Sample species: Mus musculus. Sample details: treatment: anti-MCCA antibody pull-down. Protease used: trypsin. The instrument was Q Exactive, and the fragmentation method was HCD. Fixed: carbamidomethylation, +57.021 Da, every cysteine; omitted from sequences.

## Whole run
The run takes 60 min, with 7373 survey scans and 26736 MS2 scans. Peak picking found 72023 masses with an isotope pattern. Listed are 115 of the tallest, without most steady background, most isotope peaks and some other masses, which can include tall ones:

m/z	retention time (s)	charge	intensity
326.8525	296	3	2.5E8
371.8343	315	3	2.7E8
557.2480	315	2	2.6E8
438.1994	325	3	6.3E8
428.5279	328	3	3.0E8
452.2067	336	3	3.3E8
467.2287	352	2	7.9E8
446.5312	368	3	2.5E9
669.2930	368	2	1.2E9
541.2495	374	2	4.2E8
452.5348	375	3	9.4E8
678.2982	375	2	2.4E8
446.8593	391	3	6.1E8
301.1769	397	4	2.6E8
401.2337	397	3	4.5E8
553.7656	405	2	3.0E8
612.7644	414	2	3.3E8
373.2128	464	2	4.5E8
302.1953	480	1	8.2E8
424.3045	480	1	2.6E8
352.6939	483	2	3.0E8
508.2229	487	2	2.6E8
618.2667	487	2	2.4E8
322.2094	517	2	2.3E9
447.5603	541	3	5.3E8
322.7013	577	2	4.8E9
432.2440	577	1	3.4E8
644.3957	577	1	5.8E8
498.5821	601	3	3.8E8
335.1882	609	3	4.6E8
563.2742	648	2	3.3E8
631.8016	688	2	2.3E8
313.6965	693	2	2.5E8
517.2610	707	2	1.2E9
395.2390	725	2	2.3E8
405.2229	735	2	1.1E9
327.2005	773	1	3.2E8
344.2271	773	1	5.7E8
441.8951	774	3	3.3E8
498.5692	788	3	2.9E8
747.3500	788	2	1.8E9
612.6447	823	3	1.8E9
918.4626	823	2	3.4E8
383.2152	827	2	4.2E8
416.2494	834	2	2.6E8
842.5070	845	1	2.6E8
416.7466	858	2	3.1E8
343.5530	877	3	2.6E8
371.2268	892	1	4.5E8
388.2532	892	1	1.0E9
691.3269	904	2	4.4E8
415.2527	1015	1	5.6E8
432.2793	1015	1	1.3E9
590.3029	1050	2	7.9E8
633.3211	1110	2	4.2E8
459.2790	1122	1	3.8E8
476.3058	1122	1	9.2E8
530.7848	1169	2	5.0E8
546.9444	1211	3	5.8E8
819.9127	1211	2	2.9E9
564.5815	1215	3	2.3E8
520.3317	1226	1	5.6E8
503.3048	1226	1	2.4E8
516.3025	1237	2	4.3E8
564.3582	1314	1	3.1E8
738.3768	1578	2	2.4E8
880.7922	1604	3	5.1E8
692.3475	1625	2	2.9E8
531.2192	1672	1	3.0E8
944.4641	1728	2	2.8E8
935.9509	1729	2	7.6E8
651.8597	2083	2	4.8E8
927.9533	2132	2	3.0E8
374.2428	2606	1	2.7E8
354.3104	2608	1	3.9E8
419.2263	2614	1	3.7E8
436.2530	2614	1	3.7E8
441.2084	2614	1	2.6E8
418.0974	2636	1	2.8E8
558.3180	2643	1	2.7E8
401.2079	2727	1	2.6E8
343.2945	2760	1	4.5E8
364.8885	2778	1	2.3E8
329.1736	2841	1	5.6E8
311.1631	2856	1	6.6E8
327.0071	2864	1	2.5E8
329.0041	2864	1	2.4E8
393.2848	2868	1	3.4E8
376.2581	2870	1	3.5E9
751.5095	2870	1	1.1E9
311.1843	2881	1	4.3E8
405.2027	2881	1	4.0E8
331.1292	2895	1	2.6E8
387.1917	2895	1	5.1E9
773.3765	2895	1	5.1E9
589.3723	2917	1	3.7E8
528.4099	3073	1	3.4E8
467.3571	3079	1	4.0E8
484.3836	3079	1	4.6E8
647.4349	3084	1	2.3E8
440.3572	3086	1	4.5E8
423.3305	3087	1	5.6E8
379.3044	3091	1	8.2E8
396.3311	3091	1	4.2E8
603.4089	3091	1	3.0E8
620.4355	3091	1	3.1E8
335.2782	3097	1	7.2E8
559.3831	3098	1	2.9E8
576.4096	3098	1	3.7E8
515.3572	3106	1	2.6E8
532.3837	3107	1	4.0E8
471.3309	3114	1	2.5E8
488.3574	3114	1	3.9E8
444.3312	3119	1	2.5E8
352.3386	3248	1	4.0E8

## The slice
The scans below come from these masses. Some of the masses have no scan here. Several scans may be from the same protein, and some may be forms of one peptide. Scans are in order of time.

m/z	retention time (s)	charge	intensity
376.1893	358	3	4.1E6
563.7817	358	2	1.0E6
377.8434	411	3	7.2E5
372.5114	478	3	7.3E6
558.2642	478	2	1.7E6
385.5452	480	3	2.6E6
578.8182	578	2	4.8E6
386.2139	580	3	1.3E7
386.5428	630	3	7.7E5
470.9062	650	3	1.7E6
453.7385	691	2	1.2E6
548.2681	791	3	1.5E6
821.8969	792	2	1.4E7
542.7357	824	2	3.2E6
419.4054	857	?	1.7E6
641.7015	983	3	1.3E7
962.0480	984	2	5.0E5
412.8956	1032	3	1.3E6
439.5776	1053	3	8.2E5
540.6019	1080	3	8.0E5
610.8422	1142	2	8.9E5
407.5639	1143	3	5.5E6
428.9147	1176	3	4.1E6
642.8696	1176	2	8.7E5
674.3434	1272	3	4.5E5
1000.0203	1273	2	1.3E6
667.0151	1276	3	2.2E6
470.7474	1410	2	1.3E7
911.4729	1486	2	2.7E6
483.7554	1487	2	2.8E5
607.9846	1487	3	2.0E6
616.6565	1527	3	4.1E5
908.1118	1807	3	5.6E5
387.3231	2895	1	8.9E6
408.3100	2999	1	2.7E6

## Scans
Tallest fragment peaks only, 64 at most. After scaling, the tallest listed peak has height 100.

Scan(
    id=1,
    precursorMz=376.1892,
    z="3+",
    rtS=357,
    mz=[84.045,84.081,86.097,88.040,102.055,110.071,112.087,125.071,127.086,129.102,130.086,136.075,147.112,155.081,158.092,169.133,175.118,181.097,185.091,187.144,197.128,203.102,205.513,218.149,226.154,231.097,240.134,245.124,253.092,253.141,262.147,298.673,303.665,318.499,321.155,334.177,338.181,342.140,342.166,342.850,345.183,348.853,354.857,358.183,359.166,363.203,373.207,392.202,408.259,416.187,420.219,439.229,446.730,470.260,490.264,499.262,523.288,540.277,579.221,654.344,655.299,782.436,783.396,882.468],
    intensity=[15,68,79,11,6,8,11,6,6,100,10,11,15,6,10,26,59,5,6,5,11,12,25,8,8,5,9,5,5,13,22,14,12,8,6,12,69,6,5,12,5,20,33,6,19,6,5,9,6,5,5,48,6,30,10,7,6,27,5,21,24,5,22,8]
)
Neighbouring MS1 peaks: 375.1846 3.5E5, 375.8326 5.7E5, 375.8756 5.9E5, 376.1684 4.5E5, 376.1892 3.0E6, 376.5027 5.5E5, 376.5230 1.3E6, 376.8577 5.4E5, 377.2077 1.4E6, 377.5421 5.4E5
Marked peaks: 175.118 -> y1, 338.181 -> y2, 439.229 -> y3, 540.277 -> y4, 655.299 -> y5, 783.396 -> y6, 392.202 -> y6 2+, 882.468 -> y7, 490.264 -> y8 2+, 158.092 -> y1-NH3, 321.155 -> y2-NH3, 181.097 -> b2-CH4SO, 408.259 -> b4-CH4SO, 523.288 -> b5-CH4SO, 354.857 -> p-CH4SO 3+, 84.081 -> imm K-NH3, 88.040 -> imm D, 112.087 -> imm R-NH3, 136.075 -> imm Y
Peptide: M[Oxidation]PVKDTTYR 0.99

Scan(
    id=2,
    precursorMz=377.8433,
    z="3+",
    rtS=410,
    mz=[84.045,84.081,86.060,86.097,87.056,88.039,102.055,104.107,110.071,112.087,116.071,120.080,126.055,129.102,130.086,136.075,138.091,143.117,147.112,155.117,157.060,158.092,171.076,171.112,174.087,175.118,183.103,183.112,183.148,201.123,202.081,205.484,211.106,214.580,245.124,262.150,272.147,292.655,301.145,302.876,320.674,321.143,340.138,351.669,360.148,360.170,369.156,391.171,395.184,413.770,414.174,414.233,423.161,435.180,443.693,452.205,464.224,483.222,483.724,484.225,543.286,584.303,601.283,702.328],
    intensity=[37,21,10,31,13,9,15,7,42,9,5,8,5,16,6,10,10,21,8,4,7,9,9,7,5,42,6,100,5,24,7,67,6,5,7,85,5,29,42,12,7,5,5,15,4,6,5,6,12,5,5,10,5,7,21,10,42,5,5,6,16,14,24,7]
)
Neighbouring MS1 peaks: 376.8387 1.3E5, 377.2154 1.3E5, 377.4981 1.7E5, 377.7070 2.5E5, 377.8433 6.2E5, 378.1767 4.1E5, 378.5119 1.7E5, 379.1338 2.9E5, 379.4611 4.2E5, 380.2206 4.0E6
Marked peaks: 175.118 -> y1, 262.150 -> y2, 464.224 -> y3, 601.283 -> y4, 301.145 -> y4 2+, 702.328 -> y5, 351.669 -> y5 2+, 395.184 -> y6 2+, 452.205 -> y7 2+, 158.092 -> y1-NH3, 245.124 -> y2-NH3, 443.693 -> y7-NH3 2+, 211.106 -> b2-H2O, 102.055 -> a1, 201.123 -> a2, 84.045 -> imm E-H2O, 87.056 -> imm N, 110.071 -> imm H, 112.087 -> imm R-NH3
Peptide: EVNSTHW[Oxidation]SR 0.75

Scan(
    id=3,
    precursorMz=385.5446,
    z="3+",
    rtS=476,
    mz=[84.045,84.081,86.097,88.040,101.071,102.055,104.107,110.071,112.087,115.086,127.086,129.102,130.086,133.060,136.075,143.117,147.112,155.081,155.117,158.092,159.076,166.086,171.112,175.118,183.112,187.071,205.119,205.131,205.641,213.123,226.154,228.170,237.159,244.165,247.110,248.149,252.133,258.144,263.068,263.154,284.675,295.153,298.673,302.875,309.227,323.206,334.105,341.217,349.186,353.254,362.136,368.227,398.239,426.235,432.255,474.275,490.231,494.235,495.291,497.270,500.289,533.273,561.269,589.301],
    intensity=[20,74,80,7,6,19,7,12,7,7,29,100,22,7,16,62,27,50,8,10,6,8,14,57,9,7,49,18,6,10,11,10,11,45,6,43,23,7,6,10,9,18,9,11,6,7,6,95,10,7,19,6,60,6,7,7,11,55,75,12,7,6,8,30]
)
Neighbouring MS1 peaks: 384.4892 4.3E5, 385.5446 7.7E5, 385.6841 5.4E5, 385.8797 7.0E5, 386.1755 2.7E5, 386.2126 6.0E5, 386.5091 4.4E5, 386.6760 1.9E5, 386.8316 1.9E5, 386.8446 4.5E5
Marked peaks: 147.112 -> y1, 244.165 -> y2, 341.217 -> y3, 171.112 -> y3 2+, 398.239 -> y4, 495.291 -> y5, 248.149 -> y5 2+, 228.170 -> b2, 474.275 -> b4, 589.301 -> b5, 295.153 -> b5 2+, 129.102 -> y1-H2O, 130.086 -> y1-NH3, 226.154 -> y2-H2O, 323.206 -> y3-H2O, 309.227 -> b3-H2O, 155.117 -> b3-H2O 2+, 252.133 -> int(PGP), 334.105 -> int(M[Oxidation]DA), 349.186 -> int(PGPP), 362.136 -> int(VM[Oxidation]D), 490.231 -> int(KVM[Oxidation]D), 84.081 -> imm K-NH3, 88.040 -> imm D
Peptide: VKVM[Oxidation]DAPGPPK 0.99

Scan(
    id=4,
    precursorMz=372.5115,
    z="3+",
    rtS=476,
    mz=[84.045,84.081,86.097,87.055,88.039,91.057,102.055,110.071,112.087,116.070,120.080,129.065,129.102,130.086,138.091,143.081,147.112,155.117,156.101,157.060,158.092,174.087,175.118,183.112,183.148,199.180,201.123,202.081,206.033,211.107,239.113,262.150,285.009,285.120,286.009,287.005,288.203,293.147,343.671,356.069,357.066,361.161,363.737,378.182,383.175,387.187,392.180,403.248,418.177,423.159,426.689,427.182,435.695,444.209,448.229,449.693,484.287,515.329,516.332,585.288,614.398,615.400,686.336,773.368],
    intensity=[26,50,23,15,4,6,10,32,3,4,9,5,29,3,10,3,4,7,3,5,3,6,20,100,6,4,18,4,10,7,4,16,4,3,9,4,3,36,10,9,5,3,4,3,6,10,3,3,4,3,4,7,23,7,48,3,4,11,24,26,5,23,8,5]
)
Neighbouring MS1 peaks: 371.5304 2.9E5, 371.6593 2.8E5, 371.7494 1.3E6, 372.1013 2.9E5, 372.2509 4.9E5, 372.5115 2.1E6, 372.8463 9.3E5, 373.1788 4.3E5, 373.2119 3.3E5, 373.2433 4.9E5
Marked peaks: 175.118 -> y1, 262.150 -> y2, 448.229 -> y3, 585.288 -> y4, 293.147 -> y4 2+, 686.336 -> y5, 343.671 -> y5 2+, 773.368 -> y6, 387.187 -> y6 2+, 444.209 -> y7 2+, 158.092 -> y1-NH3, 378.182 -> y6-H2O 2+, 435.695 -> y7-NH3 2+, 211.107 -> b2-H2O, 102.055 -> a1, 201.123 -> a2, 84.045 -> imm E-H2O, 87.055 -> imm N, 110.071 -> imm H, 112.087 -> imm R-NH3
Peptide: EVNSTHWSR 0.99

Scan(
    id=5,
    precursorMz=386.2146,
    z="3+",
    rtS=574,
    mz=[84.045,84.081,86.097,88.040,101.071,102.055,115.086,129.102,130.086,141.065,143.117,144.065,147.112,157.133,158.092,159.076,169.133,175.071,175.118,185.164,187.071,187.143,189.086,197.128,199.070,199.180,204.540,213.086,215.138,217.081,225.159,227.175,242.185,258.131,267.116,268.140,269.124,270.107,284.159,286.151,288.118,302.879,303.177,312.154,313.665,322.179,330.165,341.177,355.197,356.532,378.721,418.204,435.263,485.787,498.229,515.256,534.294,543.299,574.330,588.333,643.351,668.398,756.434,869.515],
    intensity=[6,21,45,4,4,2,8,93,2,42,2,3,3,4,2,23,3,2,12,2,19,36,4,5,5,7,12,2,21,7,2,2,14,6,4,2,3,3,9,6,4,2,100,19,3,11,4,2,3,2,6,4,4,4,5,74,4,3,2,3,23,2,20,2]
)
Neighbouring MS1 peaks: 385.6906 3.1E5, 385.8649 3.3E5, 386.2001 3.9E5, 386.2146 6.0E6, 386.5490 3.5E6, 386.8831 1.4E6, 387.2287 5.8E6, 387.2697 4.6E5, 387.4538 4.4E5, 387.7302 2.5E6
Marked peaks: 175.118 -> y1, 303.177 -> y2, 418.204 -> y3, 515.256 -> y4, 258.131 -> y4 2+, 643.351 -> y5, 322.179 -> y5 2+, 756.434 -> y6, 378.721 -> y6 2+, 869.515 -> y7, 435.263 -> y7 2+, 485.787 -> y8 2+, 543.299 -> y9 2+, 187.071 -> b2, 288.118 -> b3, 158.092 -> y1-NH3, 286.151 -> y2-NH3, 498.229 -> y4-NH3, 313.665 -> y5-NH3 2+, 534.294 -> y9-H2O 2+, 270.107 -> b3-H2O, 159.076 -> a2, 187.143 -> int(TL-CO), 189.086 -> int(DT-CO), 197.128 -> int(TL-H2O), 199.070 -> int(DT-H2O), 199.180 -> int(LL-CO), 213.086 -> int(PD), 215.138 -> int(TL), 217.081 -> int(DT), 227.175 -> int(LL), 242.185 -> int(LK), 312.154 -> int(DTL-H2O), 330.165 -> int(DTL), 84.045 -> imm Q-NH3, 84.081 -> imm K-NH3, 86.097 -> imm L/I, 88.040 -> imm D, 101.071 -> imm Q
Peptide: ADTLLKPDQR 0.99

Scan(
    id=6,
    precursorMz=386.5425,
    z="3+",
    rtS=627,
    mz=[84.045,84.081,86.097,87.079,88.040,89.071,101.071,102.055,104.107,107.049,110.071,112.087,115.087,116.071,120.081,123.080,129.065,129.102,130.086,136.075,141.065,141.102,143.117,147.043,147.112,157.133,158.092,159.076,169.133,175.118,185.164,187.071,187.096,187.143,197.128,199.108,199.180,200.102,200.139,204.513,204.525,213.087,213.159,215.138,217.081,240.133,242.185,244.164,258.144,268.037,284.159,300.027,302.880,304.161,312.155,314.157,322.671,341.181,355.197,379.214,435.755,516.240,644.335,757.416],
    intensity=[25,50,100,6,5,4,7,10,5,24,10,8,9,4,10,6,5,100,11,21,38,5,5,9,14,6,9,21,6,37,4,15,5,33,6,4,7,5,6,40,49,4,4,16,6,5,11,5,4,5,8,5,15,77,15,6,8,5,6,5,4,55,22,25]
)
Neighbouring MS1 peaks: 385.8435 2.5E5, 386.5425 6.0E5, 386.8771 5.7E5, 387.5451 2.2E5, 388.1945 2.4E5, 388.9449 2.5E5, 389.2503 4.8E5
Against scan 5, the neutral mass is about 0.98 Da heavier. Shared peaks include that scan's b2 and y1. Shifted by that mass, divided by the ion's charge: scan 5's y2 to 304.161, y4 to 516.240, y5 to 644.335, y5 2+ to 322.671, y6 to 757.416.
Marked peaks: 175.118 -> y1, 304.161 -> y2, 516.240 -> y4, 644.335 -> y5, 322.671 -> y5 2+, 757.416 -> y6, 379.214 -> y6 2+, 435.755 -> y7 2+, 187.071 -> b2, 158.092 -> y1-NH3, 314.157 -> y5-NH3 2+, 159.076 -> a2, 341.181 -> int(KPD), 84.081 -> imm K-NH3, 86.097 -> imm L/I, 88.040 -> imm D, 112.087 -> imm R-NH3
Peptide: ADTLLKPDQ[Deamidated]R 0.99

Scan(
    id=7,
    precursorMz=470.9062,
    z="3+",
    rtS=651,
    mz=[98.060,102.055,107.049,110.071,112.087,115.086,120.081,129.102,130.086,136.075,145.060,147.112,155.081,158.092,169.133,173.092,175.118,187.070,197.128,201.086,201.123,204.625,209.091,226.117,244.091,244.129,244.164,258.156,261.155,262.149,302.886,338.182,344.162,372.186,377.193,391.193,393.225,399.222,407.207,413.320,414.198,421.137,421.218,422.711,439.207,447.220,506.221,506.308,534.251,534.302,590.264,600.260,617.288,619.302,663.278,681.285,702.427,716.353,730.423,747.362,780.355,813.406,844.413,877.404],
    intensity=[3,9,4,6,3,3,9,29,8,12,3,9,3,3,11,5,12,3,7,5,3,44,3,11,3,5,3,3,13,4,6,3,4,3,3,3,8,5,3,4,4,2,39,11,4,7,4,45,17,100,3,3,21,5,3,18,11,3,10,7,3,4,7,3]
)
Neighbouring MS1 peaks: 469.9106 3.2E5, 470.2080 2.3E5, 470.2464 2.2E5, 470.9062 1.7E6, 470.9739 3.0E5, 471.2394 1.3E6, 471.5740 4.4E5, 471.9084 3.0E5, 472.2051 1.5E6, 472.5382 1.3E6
Marked peaks: 147.112 -> y1, 261.155 -> y2, 447.220 -> y4, 534.251 -> y5, 681.285 -> y6, 780.355 -> y7, 877.404 -> y8, 439.207 -> y8 2+, 258.156 -> b2, 421.218 -> b3, 534.302 -> b4, 730.423 -> b6, 129.102 -> y1-H2O, 130.086 -> y1-NH3, 244.129 -> y2-NH3, 372.186 -> y3-H2O, 617.288 -> y6-CH4SO, 663.278 -> y6-H2O, 716.353 -> y7-CH4SO, 813.406 -> y8-CH4SO, 407.207 -> y8-CH4SO 2+, 393.225 -> a3, 506.308 -> a4, 702.427 -> a6, 145.060 -> int(SG), 169.133 -> int(PV-CO), 187.070 -> int(GE), 197.128 -> int(PV), 244.091 -> int(EN), 344.162 -> int(PVM[Oxidation]), 421.137 -> int(M[Oxidation]SGE), 102.055 -> imm E, 112.087 -> imm R-NH3, 136.075 -> imm Y
Peptide: RTYIPVM[Oxidation]SGENK 0.99

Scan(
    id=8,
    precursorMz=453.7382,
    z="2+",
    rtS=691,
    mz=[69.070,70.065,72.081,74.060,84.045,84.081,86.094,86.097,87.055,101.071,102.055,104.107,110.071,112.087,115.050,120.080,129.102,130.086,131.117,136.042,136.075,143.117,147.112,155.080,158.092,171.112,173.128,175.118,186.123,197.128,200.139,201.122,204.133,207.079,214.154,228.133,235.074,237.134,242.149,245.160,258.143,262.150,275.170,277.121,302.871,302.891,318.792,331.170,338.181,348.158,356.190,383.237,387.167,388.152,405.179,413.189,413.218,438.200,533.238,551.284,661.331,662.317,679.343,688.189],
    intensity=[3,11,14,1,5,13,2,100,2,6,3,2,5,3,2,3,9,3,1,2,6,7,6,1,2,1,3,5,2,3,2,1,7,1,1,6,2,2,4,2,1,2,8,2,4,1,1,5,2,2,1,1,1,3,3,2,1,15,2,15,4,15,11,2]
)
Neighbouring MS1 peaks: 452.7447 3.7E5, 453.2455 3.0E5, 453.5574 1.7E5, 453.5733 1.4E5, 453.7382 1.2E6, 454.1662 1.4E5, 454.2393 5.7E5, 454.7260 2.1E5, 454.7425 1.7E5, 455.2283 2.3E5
Marked peaks: 147.112 -> y1, 204.133 -> y2, 275.170 -> y3, 438.200 -> y4, 551.284 -> y5, 679.343 -> y6, 115.050 -> b2, 228.133 -> b3, 356.190 -> b4, 129.102 -> y1-H2O, 130.086 -> y1-NH3, 186.123 -> y2-H2O, 258.143 -> y3-NH3, 662.317 -> y6-NH3, 338.181 -> b4-H2O, 87.055 -> a2, 200.139 -> a3, 143.117 -> int(GI-CO), 171.112 -> int(GI), 207.079 -> int(M[Dioxidation]A-CO), 214.154 -> int(IQ-CO), 235.074 -> int(M[Dioxidation]A), 242.149 -> int(IQ), 277.121 -> int(IM[Dioxidation]), 348.158 -> int(IM[Dioxidation]A), 405.179 -> int(QIM[Dioxidation]), 84.045 -> imm Q-NH3, 84.081 -> imm K-NH3, 86.097 -> imm L/I, 101.071 -> imm Q
Peptide: GGIQIM[Dioxidation]AGK 0.90

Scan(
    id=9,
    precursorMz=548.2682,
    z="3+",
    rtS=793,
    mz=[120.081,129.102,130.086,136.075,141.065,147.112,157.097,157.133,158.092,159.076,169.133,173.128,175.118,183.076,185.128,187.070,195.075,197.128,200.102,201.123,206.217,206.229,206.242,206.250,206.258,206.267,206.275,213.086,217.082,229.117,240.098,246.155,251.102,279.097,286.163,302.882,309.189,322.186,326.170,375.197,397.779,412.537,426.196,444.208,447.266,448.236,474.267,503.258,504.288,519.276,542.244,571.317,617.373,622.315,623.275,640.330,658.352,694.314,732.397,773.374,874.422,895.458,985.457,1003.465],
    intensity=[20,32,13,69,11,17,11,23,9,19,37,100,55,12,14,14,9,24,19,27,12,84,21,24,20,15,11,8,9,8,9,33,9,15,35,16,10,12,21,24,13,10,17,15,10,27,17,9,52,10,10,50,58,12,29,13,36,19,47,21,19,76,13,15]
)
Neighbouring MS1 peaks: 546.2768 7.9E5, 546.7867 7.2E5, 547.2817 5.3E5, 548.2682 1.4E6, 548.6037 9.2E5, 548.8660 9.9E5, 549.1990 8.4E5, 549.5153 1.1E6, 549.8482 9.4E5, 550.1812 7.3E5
Marked peaks: 175.118 -> y1, 246.155 -> y2, 375.197 -> y3, 474.267 -> y4, 571.317 -> y5, 286.163 -> y5 2+, 658.352 -> y6, 773.374 -> y7, 874.422 -> y8, 1003.465 -> y9, 157.097 -> b2, 444.208 -> b5, 640.330 -> b7, 158.092 -> y1-NH3, 426.196 -> b5-H2O, 622.315 -> b7-H2O, 129.102 -> a2, 326.170 -> int(EPV), 542.244 -> int(PVETD)
Peptide: VGTGEPVETDSPVEAR 0.99

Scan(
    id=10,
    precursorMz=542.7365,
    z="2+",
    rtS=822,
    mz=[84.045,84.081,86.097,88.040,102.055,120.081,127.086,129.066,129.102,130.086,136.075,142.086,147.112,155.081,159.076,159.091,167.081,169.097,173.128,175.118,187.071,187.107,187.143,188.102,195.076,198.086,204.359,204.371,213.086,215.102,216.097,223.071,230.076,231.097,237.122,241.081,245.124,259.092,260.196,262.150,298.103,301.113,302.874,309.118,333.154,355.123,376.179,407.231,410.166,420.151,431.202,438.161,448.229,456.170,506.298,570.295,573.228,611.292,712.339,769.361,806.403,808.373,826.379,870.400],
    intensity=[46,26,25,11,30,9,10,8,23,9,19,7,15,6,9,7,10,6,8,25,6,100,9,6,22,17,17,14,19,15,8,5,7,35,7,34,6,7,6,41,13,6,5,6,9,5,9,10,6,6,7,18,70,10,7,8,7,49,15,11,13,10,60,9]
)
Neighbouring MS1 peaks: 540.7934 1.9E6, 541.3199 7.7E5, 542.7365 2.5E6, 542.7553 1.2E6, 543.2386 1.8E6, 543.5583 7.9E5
Marked peaks: 175.118 -> y1, 262.150 -> y2, 448.229 -> y3, 611.292 -> y4, 712.339 -> y5, 769.361 -> y6, 826.379 -> y7, 259.092 -> b2, 245.124 -> y2-NH3, 431.202 -> y3-NH3, 376.179 -> y6-H2O 2+, 808.373 -> y7-H2O, 241.081 -> b2-H2O, 298.103 -> b3-H2O, 355.123 -> b4-H2O, 456.170 -> b5-H2O, 102.055 -> a1, 231.097 -> a2, 159.076 -> int(GT), 187.071 -> int(EG), 198.086 -> int(GGT-H2O), 216.097 -> int(GGT), 84.045 -> imm E-H2O, 136.075 -> imm Y, 159.091 -> imm W
Peptide: EEGGTYWSR 0.99

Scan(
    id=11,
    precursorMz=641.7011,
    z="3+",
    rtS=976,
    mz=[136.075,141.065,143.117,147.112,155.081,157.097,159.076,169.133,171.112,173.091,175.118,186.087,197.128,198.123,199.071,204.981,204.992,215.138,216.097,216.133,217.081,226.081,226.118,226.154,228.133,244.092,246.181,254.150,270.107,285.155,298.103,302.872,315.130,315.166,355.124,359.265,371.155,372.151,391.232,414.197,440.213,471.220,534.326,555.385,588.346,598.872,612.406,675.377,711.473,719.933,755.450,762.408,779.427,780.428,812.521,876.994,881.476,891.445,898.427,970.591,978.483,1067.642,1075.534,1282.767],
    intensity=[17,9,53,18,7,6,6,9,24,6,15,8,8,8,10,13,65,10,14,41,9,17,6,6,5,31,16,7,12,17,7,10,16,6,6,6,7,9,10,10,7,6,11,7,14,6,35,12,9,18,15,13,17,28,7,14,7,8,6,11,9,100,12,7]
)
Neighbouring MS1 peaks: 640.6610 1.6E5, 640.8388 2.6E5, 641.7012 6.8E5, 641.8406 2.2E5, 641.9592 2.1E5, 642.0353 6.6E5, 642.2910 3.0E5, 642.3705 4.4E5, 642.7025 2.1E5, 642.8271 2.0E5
Marked peaks: 147.112 -> y1, 246.181 -> y2, 359.265 -> y3, 555.385 -> y5, 612.406 -> y6, 711.473 -> y7, 812.521 -> y8, 970.591 -> y10, 1067.642 -> y11, 534.326 -> y11 2+, 1282.767 -> y13, 719.933 -> y15 2+, 755.450 -> y16 2+, 876.994 -> y18 2+, 171.112 -> b2, 285.155 -> b3, 414.197 -> b4, 143.117 -> a2, 141.065 -> int(SA-H2O), 155.081 -> int(GP), 157.097 -> int(GV), 159.076 -> int(SA), 169.133 -> int(PV-CO), 173.091 -> int(AT), 197.128 -> int(PV), 198.123 -> int(SK-H2O), 216.097 -> int(NE-CO), 216.133 -> int(SK), 226.081 -> int(NE-H2O), 226.154 -> int(KP), 228.133 -> int(AGV), 244.092 -> int(NE), 254.150 -> int(VGP), 315.130 -> int(NEA), 315.166 -> int(AGVS), 372.151 -> int(NEAG)
Peptide: AVNEAGVSKPSATVGPVIVK 0.99

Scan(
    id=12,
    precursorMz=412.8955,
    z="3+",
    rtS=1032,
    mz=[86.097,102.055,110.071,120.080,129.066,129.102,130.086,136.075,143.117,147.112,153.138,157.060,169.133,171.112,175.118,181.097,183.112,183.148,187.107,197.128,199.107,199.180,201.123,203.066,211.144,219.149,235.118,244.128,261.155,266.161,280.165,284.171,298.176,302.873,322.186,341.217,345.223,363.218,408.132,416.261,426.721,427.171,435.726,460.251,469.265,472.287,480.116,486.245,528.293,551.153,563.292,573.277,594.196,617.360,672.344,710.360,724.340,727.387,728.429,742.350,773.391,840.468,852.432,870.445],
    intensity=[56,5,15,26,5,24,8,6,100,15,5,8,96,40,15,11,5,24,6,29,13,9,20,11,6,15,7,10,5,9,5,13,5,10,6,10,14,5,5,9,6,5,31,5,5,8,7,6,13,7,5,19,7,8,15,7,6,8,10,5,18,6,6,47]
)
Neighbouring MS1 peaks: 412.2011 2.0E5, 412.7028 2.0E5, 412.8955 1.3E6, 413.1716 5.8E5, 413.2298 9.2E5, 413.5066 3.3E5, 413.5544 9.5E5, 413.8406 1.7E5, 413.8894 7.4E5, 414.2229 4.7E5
Marked peaks: 147.112 -> y1, 284.171 -> y2, 486.245 -> y3, 573.277 -> y4, 672.344 -> y5, 773.391 -> y6, 870.445 -> y7, 435.726 -> y7 2+, 171.112 -> b2, 129.102 -> y1-H2O, 130.086 -> y1-NH3, 266.161 -> y2-H2O, 852.432 -> y7-H2O, 426.721 -> y7-H2O 2+, 143.117 -> a2, 280.165 -> int(VPT-H2O), 298.176 -> int(VPT), 427.171 -> int(SW[Oxidation]H), 724.340 -> int(PTVSW[Oxidation]H), 110.071 -> imm H
Peptide: AVPVPTVSW[Oxidation]HK 0.75

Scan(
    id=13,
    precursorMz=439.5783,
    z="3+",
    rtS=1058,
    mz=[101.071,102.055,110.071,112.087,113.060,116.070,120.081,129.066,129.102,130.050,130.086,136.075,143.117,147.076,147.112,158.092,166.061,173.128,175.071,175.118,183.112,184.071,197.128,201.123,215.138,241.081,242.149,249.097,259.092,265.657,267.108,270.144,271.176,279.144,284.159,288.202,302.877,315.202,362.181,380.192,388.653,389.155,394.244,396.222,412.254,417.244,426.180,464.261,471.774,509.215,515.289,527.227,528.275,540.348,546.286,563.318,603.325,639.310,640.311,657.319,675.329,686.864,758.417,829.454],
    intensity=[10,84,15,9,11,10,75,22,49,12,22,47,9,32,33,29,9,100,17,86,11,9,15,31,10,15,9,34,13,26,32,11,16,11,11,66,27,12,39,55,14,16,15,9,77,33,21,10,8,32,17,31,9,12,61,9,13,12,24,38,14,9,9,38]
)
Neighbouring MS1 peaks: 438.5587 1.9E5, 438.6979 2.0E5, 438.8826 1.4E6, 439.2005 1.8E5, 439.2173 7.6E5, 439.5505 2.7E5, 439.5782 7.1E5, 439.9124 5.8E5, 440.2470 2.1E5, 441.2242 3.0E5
Marked peaks: 147.112 -> y1, 315.202 -> y3, 412.254 -> y4, 540.348 -> y5, 758.417 -> y6, 829.454 -> y7, 471.774 -> y8 2+, 515.289 -> y9 2+, 175.071 -> b2, 129.102 -> y1-H2O, 130.086 -> y1-NH3, 201.123 -> y2-NH3, 394.244 -> y4-H2O, 563.318 -> y10-NH3 2+, 270.144 -> b3-H2O, 147.076 -> a2
Peptide: SSISLAW[Dioxidation]KPPAK 0.90

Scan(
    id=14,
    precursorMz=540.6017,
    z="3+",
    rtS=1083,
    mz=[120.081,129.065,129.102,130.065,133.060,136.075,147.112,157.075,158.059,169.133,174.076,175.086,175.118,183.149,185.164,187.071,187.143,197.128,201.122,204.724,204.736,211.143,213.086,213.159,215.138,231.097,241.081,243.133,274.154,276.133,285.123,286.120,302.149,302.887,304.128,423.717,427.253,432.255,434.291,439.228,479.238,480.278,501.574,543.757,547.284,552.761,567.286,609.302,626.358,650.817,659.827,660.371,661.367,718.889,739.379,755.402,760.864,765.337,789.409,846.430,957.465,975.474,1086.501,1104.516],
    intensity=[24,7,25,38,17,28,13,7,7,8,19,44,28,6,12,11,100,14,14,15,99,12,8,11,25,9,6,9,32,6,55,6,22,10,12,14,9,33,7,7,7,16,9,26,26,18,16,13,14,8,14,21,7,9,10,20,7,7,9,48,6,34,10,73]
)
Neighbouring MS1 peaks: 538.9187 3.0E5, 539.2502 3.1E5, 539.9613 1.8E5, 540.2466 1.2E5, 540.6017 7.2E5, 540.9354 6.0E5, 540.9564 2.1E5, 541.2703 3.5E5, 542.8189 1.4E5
Marked peaks: 175.118 -> y1, 432.255 -> y3, 547.284 -> y4, 660.371 -> y5, 789.409 -> y6, 846.430 -> y7, 423.717 -> y7 2+, 975.474 -> y8, 1104.516 -> y9, 552.761 -> y9 2+, 609.302 -> y10 2+, 659.827 -> y11 2+, 760.864 -> y12 2+, 302.149 -> b2, 957.465 -> y8-H2O, 479.238 -> y8-H2O 2+, 1086.501 -> y9-H2O, 543.757 -> y9-H2O 2+, 650.817 -> y11-H2O 2+, 274.154 -> a2
Peptide: VW[Oxidation]TIEEGELDKER 0.90

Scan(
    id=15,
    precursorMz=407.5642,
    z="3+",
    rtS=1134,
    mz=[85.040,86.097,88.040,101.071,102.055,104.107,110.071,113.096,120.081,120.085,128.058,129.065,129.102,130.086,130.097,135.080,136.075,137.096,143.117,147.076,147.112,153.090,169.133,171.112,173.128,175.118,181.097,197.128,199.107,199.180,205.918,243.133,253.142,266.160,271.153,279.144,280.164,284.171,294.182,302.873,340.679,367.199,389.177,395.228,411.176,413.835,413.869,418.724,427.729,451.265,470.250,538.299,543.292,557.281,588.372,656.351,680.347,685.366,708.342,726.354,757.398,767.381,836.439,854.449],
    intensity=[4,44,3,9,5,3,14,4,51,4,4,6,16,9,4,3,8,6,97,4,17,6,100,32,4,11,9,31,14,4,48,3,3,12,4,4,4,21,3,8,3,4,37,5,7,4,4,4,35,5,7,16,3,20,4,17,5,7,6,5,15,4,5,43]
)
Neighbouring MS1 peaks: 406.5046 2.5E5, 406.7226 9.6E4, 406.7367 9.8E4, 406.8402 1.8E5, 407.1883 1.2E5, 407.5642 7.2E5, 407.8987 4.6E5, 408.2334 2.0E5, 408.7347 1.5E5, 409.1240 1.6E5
Marked peaks: 147.112 -> y1, 284.171 -> y2, 470.250 -> y3, 557.281 -> y4, 279.144 -> y4 2+, 656.351 -> y5, 757.398 -> y6, 854.449 -> y7, 427.729 -> y7 2+, 171.112 -> b2, 129.102 -> y1-H2O, 130.086 -> y1-NH3, 266.160 -> y2-H2O, 836.439 -> y7-H2O, 418.724 -> y7-H2O 2+, 143.117 -> a2, 294.182 -> int(PVP), 395.228 -> int(PVPT), 411.176 -> int(SWH), 708.342 -> int(PTVSWH), 110.071 -> imm H
Peptide: AVPVPTVSWHK 0.99

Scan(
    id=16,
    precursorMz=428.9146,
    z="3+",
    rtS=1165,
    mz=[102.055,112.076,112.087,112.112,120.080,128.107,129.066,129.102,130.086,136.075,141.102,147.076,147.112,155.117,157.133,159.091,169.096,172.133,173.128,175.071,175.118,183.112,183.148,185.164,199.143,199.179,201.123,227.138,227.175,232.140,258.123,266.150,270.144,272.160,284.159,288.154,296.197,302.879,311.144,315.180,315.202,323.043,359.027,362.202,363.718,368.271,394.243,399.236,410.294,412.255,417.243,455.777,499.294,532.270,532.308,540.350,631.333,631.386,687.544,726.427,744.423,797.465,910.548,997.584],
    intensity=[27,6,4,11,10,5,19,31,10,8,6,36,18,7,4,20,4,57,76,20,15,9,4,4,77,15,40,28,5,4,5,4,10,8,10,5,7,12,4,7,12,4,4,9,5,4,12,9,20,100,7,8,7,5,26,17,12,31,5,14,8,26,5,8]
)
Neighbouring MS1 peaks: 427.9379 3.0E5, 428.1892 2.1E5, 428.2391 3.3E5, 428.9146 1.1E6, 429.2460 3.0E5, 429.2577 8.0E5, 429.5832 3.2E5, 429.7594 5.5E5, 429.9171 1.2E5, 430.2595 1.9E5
Compared with scan 13, the neutral mass is about 31.99 Da lighter. Shared peaks include scan 13's b2, y1, y3, y4 and y5. Shifted by that mass, divided by the ion's charge: scan 13's y6 to 726.427, y7 to 797.465, y8 2+ to 455.777, y9 2+ to 499.294.
Marked peaks: 147.112 -> y1, 315.202 -> y3, 412.255 -> y4, 540.350 -> y5, 726.427 -> y6, 363.718 -> y6 2+, 797.465 -> y7, 399.236 -> y7 2+, 910.548 -> y8, 455.777 -> y8 2+, 997.584 -> y9, 499.294 -> y9 2+, 175.071 -> b2, 288.154 -> b3, 129.102 -> y1-H2O, 130.086 -> y1-NH3, 201.123 -> y2-NH3, 394.243 -> y4-H2O, 270.144 -> b3-H2O, 147.076 -> a2, 266.150 -> int(PPA), 272.160 -> int(SLA), 159.091 -> imm W
Peptide: SSISLAWKPPAK 0.99

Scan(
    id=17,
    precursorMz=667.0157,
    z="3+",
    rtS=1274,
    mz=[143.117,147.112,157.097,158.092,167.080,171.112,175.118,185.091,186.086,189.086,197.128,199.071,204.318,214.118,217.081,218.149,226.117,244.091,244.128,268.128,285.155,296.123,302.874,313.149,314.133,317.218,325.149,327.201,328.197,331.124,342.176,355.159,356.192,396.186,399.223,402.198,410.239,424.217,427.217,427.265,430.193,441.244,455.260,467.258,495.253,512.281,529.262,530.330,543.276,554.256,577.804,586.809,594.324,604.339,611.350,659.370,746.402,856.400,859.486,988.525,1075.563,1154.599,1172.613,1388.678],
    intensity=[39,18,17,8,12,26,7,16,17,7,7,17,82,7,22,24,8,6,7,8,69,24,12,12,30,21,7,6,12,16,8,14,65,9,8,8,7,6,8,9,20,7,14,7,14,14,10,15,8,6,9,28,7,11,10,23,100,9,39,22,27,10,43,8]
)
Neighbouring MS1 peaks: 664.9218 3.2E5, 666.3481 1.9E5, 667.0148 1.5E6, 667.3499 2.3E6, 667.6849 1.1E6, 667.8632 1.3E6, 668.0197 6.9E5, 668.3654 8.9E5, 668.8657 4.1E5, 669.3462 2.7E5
Marked peaks: 147.112 -> y1, 218.149 -> y2, 317.218 -> y3, 530.330 -> y5, 659.370 -> y6, 746.402 -> y7, 859.486 -> y8, 988.525 -> y9, 1075.563 -> y10, 1172.613 -> y11, 586.809 -> y11 2+, 1388.678 -> y13, 171.112 -> b2, 285.155 -> b3, 356.192 -> b4, 455.260 -> b5, 512.281 -> b6, 611.350 -> b7, 1154.599 -> y11-H2O, 577.804 -> y11-H2O 2+, 268.128 -> b3-NH3, 495.253 -> b6-NH3, 594.324 -> b7-NH3, 143.117 -> a2, 328.197 -> a4, 427.265 -> a5, 157.097 -> int(VG), 158.092 -> int(NA-CO), 167.080 -> int(PS-H2O), 185.091 -> int(PS), 186.086 -> int(NA), 189.086 -> int(SE-CO), 199.071 -> int(SE-H2O), 214.118 -> int(VN), 217.081 -> int(SE), 226.117 -> int(GVS-H2O), 244.091 -> int(EN), 244.128 -> int(GVS), 296.123 -> int(SEP-H2O), 314.133 -> int(SEP), 327.201 -> int(AVGV), 331.124 -> int(SEN), 342.176 -> int(NAVG), 427.217 -> int(PSEI), 430.193 -> int(SENV)
Peptide: AVNAVGVSEPSEISENVVAK 0.99

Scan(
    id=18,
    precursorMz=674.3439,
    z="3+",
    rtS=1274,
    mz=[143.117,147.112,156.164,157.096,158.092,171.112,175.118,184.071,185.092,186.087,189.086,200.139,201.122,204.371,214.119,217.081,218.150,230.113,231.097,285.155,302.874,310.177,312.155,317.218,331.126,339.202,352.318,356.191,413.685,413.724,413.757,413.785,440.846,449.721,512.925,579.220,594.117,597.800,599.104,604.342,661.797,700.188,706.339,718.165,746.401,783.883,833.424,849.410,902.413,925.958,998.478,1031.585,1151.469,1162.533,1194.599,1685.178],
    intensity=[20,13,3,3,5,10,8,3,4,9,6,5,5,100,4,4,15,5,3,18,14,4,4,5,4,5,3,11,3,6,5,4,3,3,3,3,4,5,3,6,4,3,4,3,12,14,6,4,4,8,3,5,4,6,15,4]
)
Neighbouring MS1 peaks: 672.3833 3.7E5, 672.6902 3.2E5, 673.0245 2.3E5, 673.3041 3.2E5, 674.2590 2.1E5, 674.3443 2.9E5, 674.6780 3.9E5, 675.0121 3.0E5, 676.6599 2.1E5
Relative to scan 17, the neutral mass is about 21.98 Da heavier. The peaks in common include scan 17's b2, b3, b4, y1, y2, y3 and y7. Moved by the same mass, divided by the ion's charge: that scan's y11 to 1194.599, y11 2+ to 597.800.
Marked peaks: 147.112 -> y1, 218.150 -> y2, 317.218 -> y3, 746.401 -> y7, 1194.599 -> y11, 597.800 -> y11 2+, 783.883 -> y15 2+, 833.424 -> y16 2+, 925.958 -> y18 2+, 171.112 -> b2, 285.155 -> b3, 356.191 -> b4, 1162.533 -> b12, 200.139 -> y2-H2O, 201.122 -> y2-NH3, 143.117 -> a2, 331.126 -> int(SEN)
Peptide: AVNAVGVSEPSEISENVVAK plus a sodium ion in place of a proton (+21.982 Da), site not determined 0.90

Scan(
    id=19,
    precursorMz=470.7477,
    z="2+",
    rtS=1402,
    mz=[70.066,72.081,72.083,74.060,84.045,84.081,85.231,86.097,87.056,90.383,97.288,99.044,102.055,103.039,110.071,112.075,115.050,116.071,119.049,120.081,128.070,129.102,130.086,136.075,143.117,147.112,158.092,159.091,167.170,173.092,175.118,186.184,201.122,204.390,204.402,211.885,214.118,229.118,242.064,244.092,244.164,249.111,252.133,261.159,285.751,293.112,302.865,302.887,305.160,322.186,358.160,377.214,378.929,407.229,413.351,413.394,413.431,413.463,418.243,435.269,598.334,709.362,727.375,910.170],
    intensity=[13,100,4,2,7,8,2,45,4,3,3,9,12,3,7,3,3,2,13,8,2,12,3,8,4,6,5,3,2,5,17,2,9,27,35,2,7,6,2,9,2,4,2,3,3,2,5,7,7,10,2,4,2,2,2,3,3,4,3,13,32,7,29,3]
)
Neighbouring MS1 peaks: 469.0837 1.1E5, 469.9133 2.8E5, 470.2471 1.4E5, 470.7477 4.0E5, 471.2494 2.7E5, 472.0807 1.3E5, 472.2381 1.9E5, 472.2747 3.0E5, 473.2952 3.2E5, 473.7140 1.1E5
Marked peaks: 175.118 -> y1, 322.186 -> y2, 435.269 -> y3, 598.334 -> y4, 727.375 -> y5, 115.050 -> b2, 214.118 -> b3, 158.092 -> y1-NH3, 305.160 -> y2-NH3, 418.243 -> y3-NH3, 709.362 -> y5-H2O, 87.056 -> a2, 201.122 -> int(VE-CO), 229.118 -> int(VE), 261.159 -> int(LF), 293.112 -> int(EY), 72.081 -> imm V, 84.045 -> imm E-H2O, 86.097 -> imm L/I, 102.055 -> imm E, 120.081 -> imm F, 136.075 -> imm Y
Peptide: GGVEYLFR 0.99

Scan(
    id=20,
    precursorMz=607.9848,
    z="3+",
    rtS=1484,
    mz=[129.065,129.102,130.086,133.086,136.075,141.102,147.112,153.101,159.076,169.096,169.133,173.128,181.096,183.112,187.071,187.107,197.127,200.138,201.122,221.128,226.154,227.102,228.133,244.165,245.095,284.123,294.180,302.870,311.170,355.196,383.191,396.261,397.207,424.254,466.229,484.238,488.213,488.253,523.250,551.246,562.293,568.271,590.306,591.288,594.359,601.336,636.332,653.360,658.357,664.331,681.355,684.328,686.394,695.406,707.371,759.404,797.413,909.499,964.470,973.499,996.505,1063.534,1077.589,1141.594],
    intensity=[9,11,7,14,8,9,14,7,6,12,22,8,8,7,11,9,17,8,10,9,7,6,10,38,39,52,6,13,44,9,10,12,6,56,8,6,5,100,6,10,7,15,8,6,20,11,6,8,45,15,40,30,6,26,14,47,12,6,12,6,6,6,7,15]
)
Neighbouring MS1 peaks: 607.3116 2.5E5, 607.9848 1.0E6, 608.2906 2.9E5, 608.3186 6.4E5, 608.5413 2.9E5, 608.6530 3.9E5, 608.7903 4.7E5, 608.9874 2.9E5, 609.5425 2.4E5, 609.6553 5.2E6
Marked peaks: 147.112 -> y1, 244.165 -> y2, 488.253 -> y4, 601.336 -> y5, 658.357 -> y6, 759.404 -> y7, 973.499 -> y9, 1141.594 -> y11, 129.065 -> b2, 568.271 -> b6, 681.355 -> b7, 964.470 -> b10, 1063.534 -> b11, 129.102 -> y1-H2O, 130.086 -> y1-NH3, 226.154 -> y2-H2O, 424.254 -> y4-CH4SO, 594.359 -> y6-CH4SO, 695.406 -> y7-CH4SO, 909.499 -> y9-CH4SO, 1077.589 -> y11-CH4SO, 562.293 -> y11-H2O 2+, 551.246 -> b6-NH3, 664.331 -> b7-NH3, 653.360 -> a7, 284.123 -> int(GEP), 311.170 -> int(PVN), 383.191 -> int(GEPV), 397.207 -> int(IPAD), 484.238 -> int(PADVT)
Peptide: AGEPVNIPADVTGLPM[Oxidation]PK 0.99

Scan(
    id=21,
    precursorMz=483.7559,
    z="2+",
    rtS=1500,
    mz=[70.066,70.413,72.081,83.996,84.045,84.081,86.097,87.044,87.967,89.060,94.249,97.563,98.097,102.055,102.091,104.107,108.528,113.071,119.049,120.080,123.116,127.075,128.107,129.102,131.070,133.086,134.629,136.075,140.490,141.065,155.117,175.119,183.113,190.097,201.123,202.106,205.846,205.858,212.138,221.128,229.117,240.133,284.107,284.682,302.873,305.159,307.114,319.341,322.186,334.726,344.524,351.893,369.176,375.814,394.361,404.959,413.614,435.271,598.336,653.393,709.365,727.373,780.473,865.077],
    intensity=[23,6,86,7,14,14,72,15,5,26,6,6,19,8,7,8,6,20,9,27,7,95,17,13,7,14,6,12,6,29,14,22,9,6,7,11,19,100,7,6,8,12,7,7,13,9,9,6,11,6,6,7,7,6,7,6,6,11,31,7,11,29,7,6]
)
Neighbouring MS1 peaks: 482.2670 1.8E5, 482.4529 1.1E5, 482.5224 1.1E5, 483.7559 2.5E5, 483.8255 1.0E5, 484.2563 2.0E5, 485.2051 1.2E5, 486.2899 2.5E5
Compared with scan 19, this peptide measures about 26.02 Da heavier. The peaks in common include scan 19's y1, y2, y3, y4 and y5. Moved by the same mass: that scan's b2 to 141.065, b3 to 240.133.
Marked peaks: 175.119 -> y1, 322.186 -> y2, 435.271 -> y3, 598.336 -> y4, 727.373 -> y5, 84.045 -> b1, 141.065 -> b2, 240.133 -> b3, 369.176 -> b4, 305.159 -> y2-NH3, 709.365 -> y5-H2O, 113.071 -> a2, 212.138 -> a3, 201.123 -> int(VE-CO), 229.117 -> int(VE), 72.081 -> imm V, 86.097 -> imm L/I, 102.055 -> imm E, 120.080 -> imm F, 136.075 -> imm Y
Peptide: [Delta:H(2)C(2)]-GGVEYLFR 0.85

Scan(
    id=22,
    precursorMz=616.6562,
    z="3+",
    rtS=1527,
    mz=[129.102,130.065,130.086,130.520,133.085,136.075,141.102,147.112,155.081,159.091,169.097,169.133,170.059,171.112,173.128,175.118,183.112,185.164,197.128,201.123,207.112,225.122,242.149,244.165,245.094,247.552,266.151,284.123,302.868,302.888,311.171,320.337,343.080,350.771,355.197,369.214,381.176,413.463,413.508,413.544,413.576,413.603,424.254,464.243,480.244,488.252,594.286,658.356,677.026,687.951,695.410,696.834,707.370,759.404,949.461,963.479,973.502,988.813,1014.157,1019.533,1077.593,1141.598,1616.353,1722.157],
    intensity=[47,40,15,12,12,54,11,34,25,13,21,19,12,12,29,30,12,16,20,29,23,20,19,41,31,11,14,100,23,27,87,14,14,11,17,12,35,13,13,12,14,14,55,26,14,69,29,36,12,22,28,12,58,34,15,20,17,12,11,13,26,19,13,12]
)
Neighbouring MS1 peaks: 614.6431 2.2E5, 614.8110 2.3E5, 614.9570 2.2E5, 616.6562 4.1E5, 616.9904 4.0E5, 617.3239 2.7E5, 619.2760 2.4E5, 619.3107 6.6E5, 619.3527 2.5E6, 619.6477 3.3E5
Relative to scan 20, this peptide measures about 26.01 Da heavier. The peaks in common include that scan's y1, y2, y4, y6, y7, y9 and y11. Shifted by that mass: scan 20's b2 to 155.081, b6 to 594.286, b7 to 707.370.
Marked peaks: 147.112 -> y1, 244.165 -> y2, 488.252 -> y4, 658.356 -> y6, 759.404 -> y7, 973.502 -> y9, 1141.598 -> y11, 155.081 -> b2, 284.123 -> b3, 381.176 -> b4, 480.244 -> b5, 594.286 -> b6, 707.370 -> b7, 129.102 -> y1-H2O, 130.086 -> y1-NH3, 424.254 -> y4-CH4SO, 695.410 -> y7-CH4SO, 1077.593 -> y11-CH4SO, 311.171 -> int(PVN), 369.214 -> int(TGLP)
Peptide: [Delta:H(2)C(2)]-AGEPVNIPADVTGLPM[Oxidation]PK 0.65; else [Delta:H(2)C(2)]-AGEPVNIPADVTGLP[Oxidation]MPK 0.20
The fragments leave the site open.

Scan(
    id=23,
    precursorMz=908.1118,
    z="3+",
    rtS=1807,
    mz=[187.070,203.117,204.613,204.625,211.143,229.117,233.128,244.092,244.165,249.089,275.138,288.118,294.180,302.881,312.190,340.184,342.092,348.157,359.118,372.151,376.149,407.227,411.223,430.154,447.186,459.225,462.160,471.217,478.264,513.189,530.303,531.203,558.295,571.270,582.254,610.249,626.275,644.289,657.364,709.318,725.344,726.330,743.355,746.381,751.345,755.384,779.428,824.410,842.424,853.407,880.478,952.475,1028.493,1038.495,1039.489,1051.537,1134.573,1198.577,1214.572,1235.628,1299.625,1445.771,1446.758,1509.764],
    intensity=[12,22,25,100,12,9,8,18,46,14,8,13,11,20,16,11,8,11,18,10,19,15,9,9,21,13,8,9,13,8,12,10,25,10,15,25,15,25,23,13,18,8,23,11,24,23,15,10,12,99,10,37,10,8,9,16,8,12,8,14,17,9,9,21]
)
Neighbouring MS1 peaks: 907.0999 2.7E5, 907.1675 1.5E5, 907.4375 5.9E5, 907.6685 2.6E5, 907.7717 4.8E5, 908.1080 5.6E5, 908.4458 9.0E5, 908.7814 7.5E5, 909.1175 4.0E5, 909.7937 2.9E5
Marked peaks: 244.165 -> y2, 407.227 -> y3, 478.264 -> y4, 853.407 -> y7, 952.475 -> y8, 1051.537 -> y9, 1198.577 -> y10, 1299.625 -> y11, 1509.764 -> y13, 755.384 -> y13 2+, 288.118 -> b3, 531.203 -> b5, 644.289 -> b6, 743.355 -> b7, 842.424 -> b8, 1028.493 -> b10, 1134.573 -> y10-CH4SO, 1235.628 -> y11-CH4SO, 1445.771 -> y13-CH4SO, 746.381 -> y13-H2O 2+, 513.189 -> b5-H2O, 626.275 -> b6-H2O, 725.344 -> b7-H2O, 726.330 -> b7-NH3, 824.410 -> b8-H2O, 187.070 -> int(AD), 211.143 -> int(PL), 229.117 -> int(DL), 244.092 -> int(DQ), 249.089 -> int(TM[Oxidation]), 294.180 -> int(PLT-H2O), 312.190 -> int(PLT), 348.157 -> int(TM[Oxidation]V), 359.118 -> int(DQD), 372.151 -> int(DAGQ), 376.149 -> int(PYD), 430.154 -> int(ADQD), 447.186 -> int(PYDA), 459.225 -> int(PLTM[Oxidation]), 558.295 -> int(PLTM[Oxidation]V), 610.249 -> int(PYDAY), 657.364 -> int(PLTM[Oxidation]VV)
Peptide: TADQDLVVDAGQPLTM[Oxidation]VVPYDAYPK 0.99

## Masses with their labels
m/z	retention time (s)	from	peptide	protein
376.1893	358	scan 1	M[Oxidation]PVKDTTYR	Ttn
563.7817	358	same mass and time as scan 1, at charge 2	M[Oxidation]PVKDTTYR	Ttn
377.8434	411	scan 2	EVNSTHW[Oxidation]SR (uncertain)	Ttn, if the peptide is right
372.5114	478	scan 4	EVNSTHWSR	Ttn
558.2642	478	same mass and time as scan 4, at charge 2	EVNSTHWSR	Ttn
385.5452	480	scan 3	VKVM[Oxidation]DAPGPPK	Ttn
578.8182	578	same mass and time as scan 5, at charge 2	ADTLLKPDQR	Ttn
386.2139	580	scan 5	ADTLLKPDQR	Ttn
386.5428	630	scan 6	ADTLLKPDQ[Deamidated]R	Ttn
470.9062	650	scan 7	RTYIPVM[Oxidation]SGENK	Ttn
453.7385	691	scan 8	GGIQIM[Dioxidation]AGK	Ttn
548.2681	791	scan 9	VGTGEPVETDSPVEAR	Ttn
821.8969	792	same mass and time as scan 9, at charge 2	VGTGEPVETDSPVEAR	Ttn
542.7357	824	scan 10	EEGGTYWSR	Ttn
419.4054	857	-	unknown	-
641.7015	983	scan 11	AVNEAGVSKPSATVGPVIVK	Ttn
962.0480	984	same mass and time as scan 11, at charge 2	AVNEAGVSKPSATVGPVIVK	Ttn
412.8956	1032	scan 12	AVPVPTVSW[Oxidation]HK (uncertain)	Ttn, if the peptide is right
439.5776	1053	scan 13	SSISLAW[Dioxidation]KPPAK	Ttn
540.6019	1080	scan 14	VW[Oxidation]TIEEGELDKER	Ttn
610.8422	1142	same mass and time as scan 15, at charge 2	AVPVPTVSWHK	Ttn
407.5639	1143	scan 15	AVPVPTVSWHK	Ttn
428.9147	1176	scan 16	SSISLAWKPPAK	Ttn
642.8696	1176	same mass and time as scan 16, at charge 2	SSISLAWKPPAK	Ttn
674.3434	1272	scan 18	AVNAVGVSEPSEISENVVAK plus a sodium ion in place of a proton (+21.982 Da), site not determined	Ttn
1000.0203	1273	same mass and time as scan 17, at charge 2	AVNAVGVSEPSEISENVVAK	Ttn
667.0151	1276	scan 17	AVNAVGVSEPSEISENVVAK	Ttn
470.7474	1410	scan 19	GGVEYLFR	Ttn
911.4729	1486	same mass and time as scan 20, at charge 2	AGEPVNIPADVTGLPM[Oxidation]PK	Ttn
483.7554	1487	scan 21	[Delta:H(2)C(2)]-GGVEYLFR	Ttn
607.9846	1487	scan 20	AGEPVNIPADVTGLPM[Oxidation]PK	Ttn
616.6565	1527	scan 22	[Delta:H(2)C(2)]-AGEPVNIPADVTGLPM[Oxidation]PK (site uncertain)	Ttn
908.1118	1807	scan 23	TADQDLVVDAGQPLTM[Oxidation]VVPYDAYPK	Ttn
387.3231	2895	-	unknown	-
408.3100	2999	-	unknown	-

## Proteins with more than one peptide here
- Scans 1, 3, 4, 5, 6, 7, 8, 9, 10, 11, 13, 14, 15, 16, 17, 18, 19, 20, 21, 22 and 23: 16 peptides of Titin (Ttn, A2ASS6). These scans cover residues 14793-14817, 14945-14952, 14959-14974, 15516-15525, 15724-15732, 16151-16170, 16201-16211, 16313-16324, 16731-16739, 16901-16909, 16926-16938, 17201-17218, 17428-17436, 17508-17519, 17695-17705 and 17882-17901 of its 35213 residues. Scans 2 and 12 may belong here too.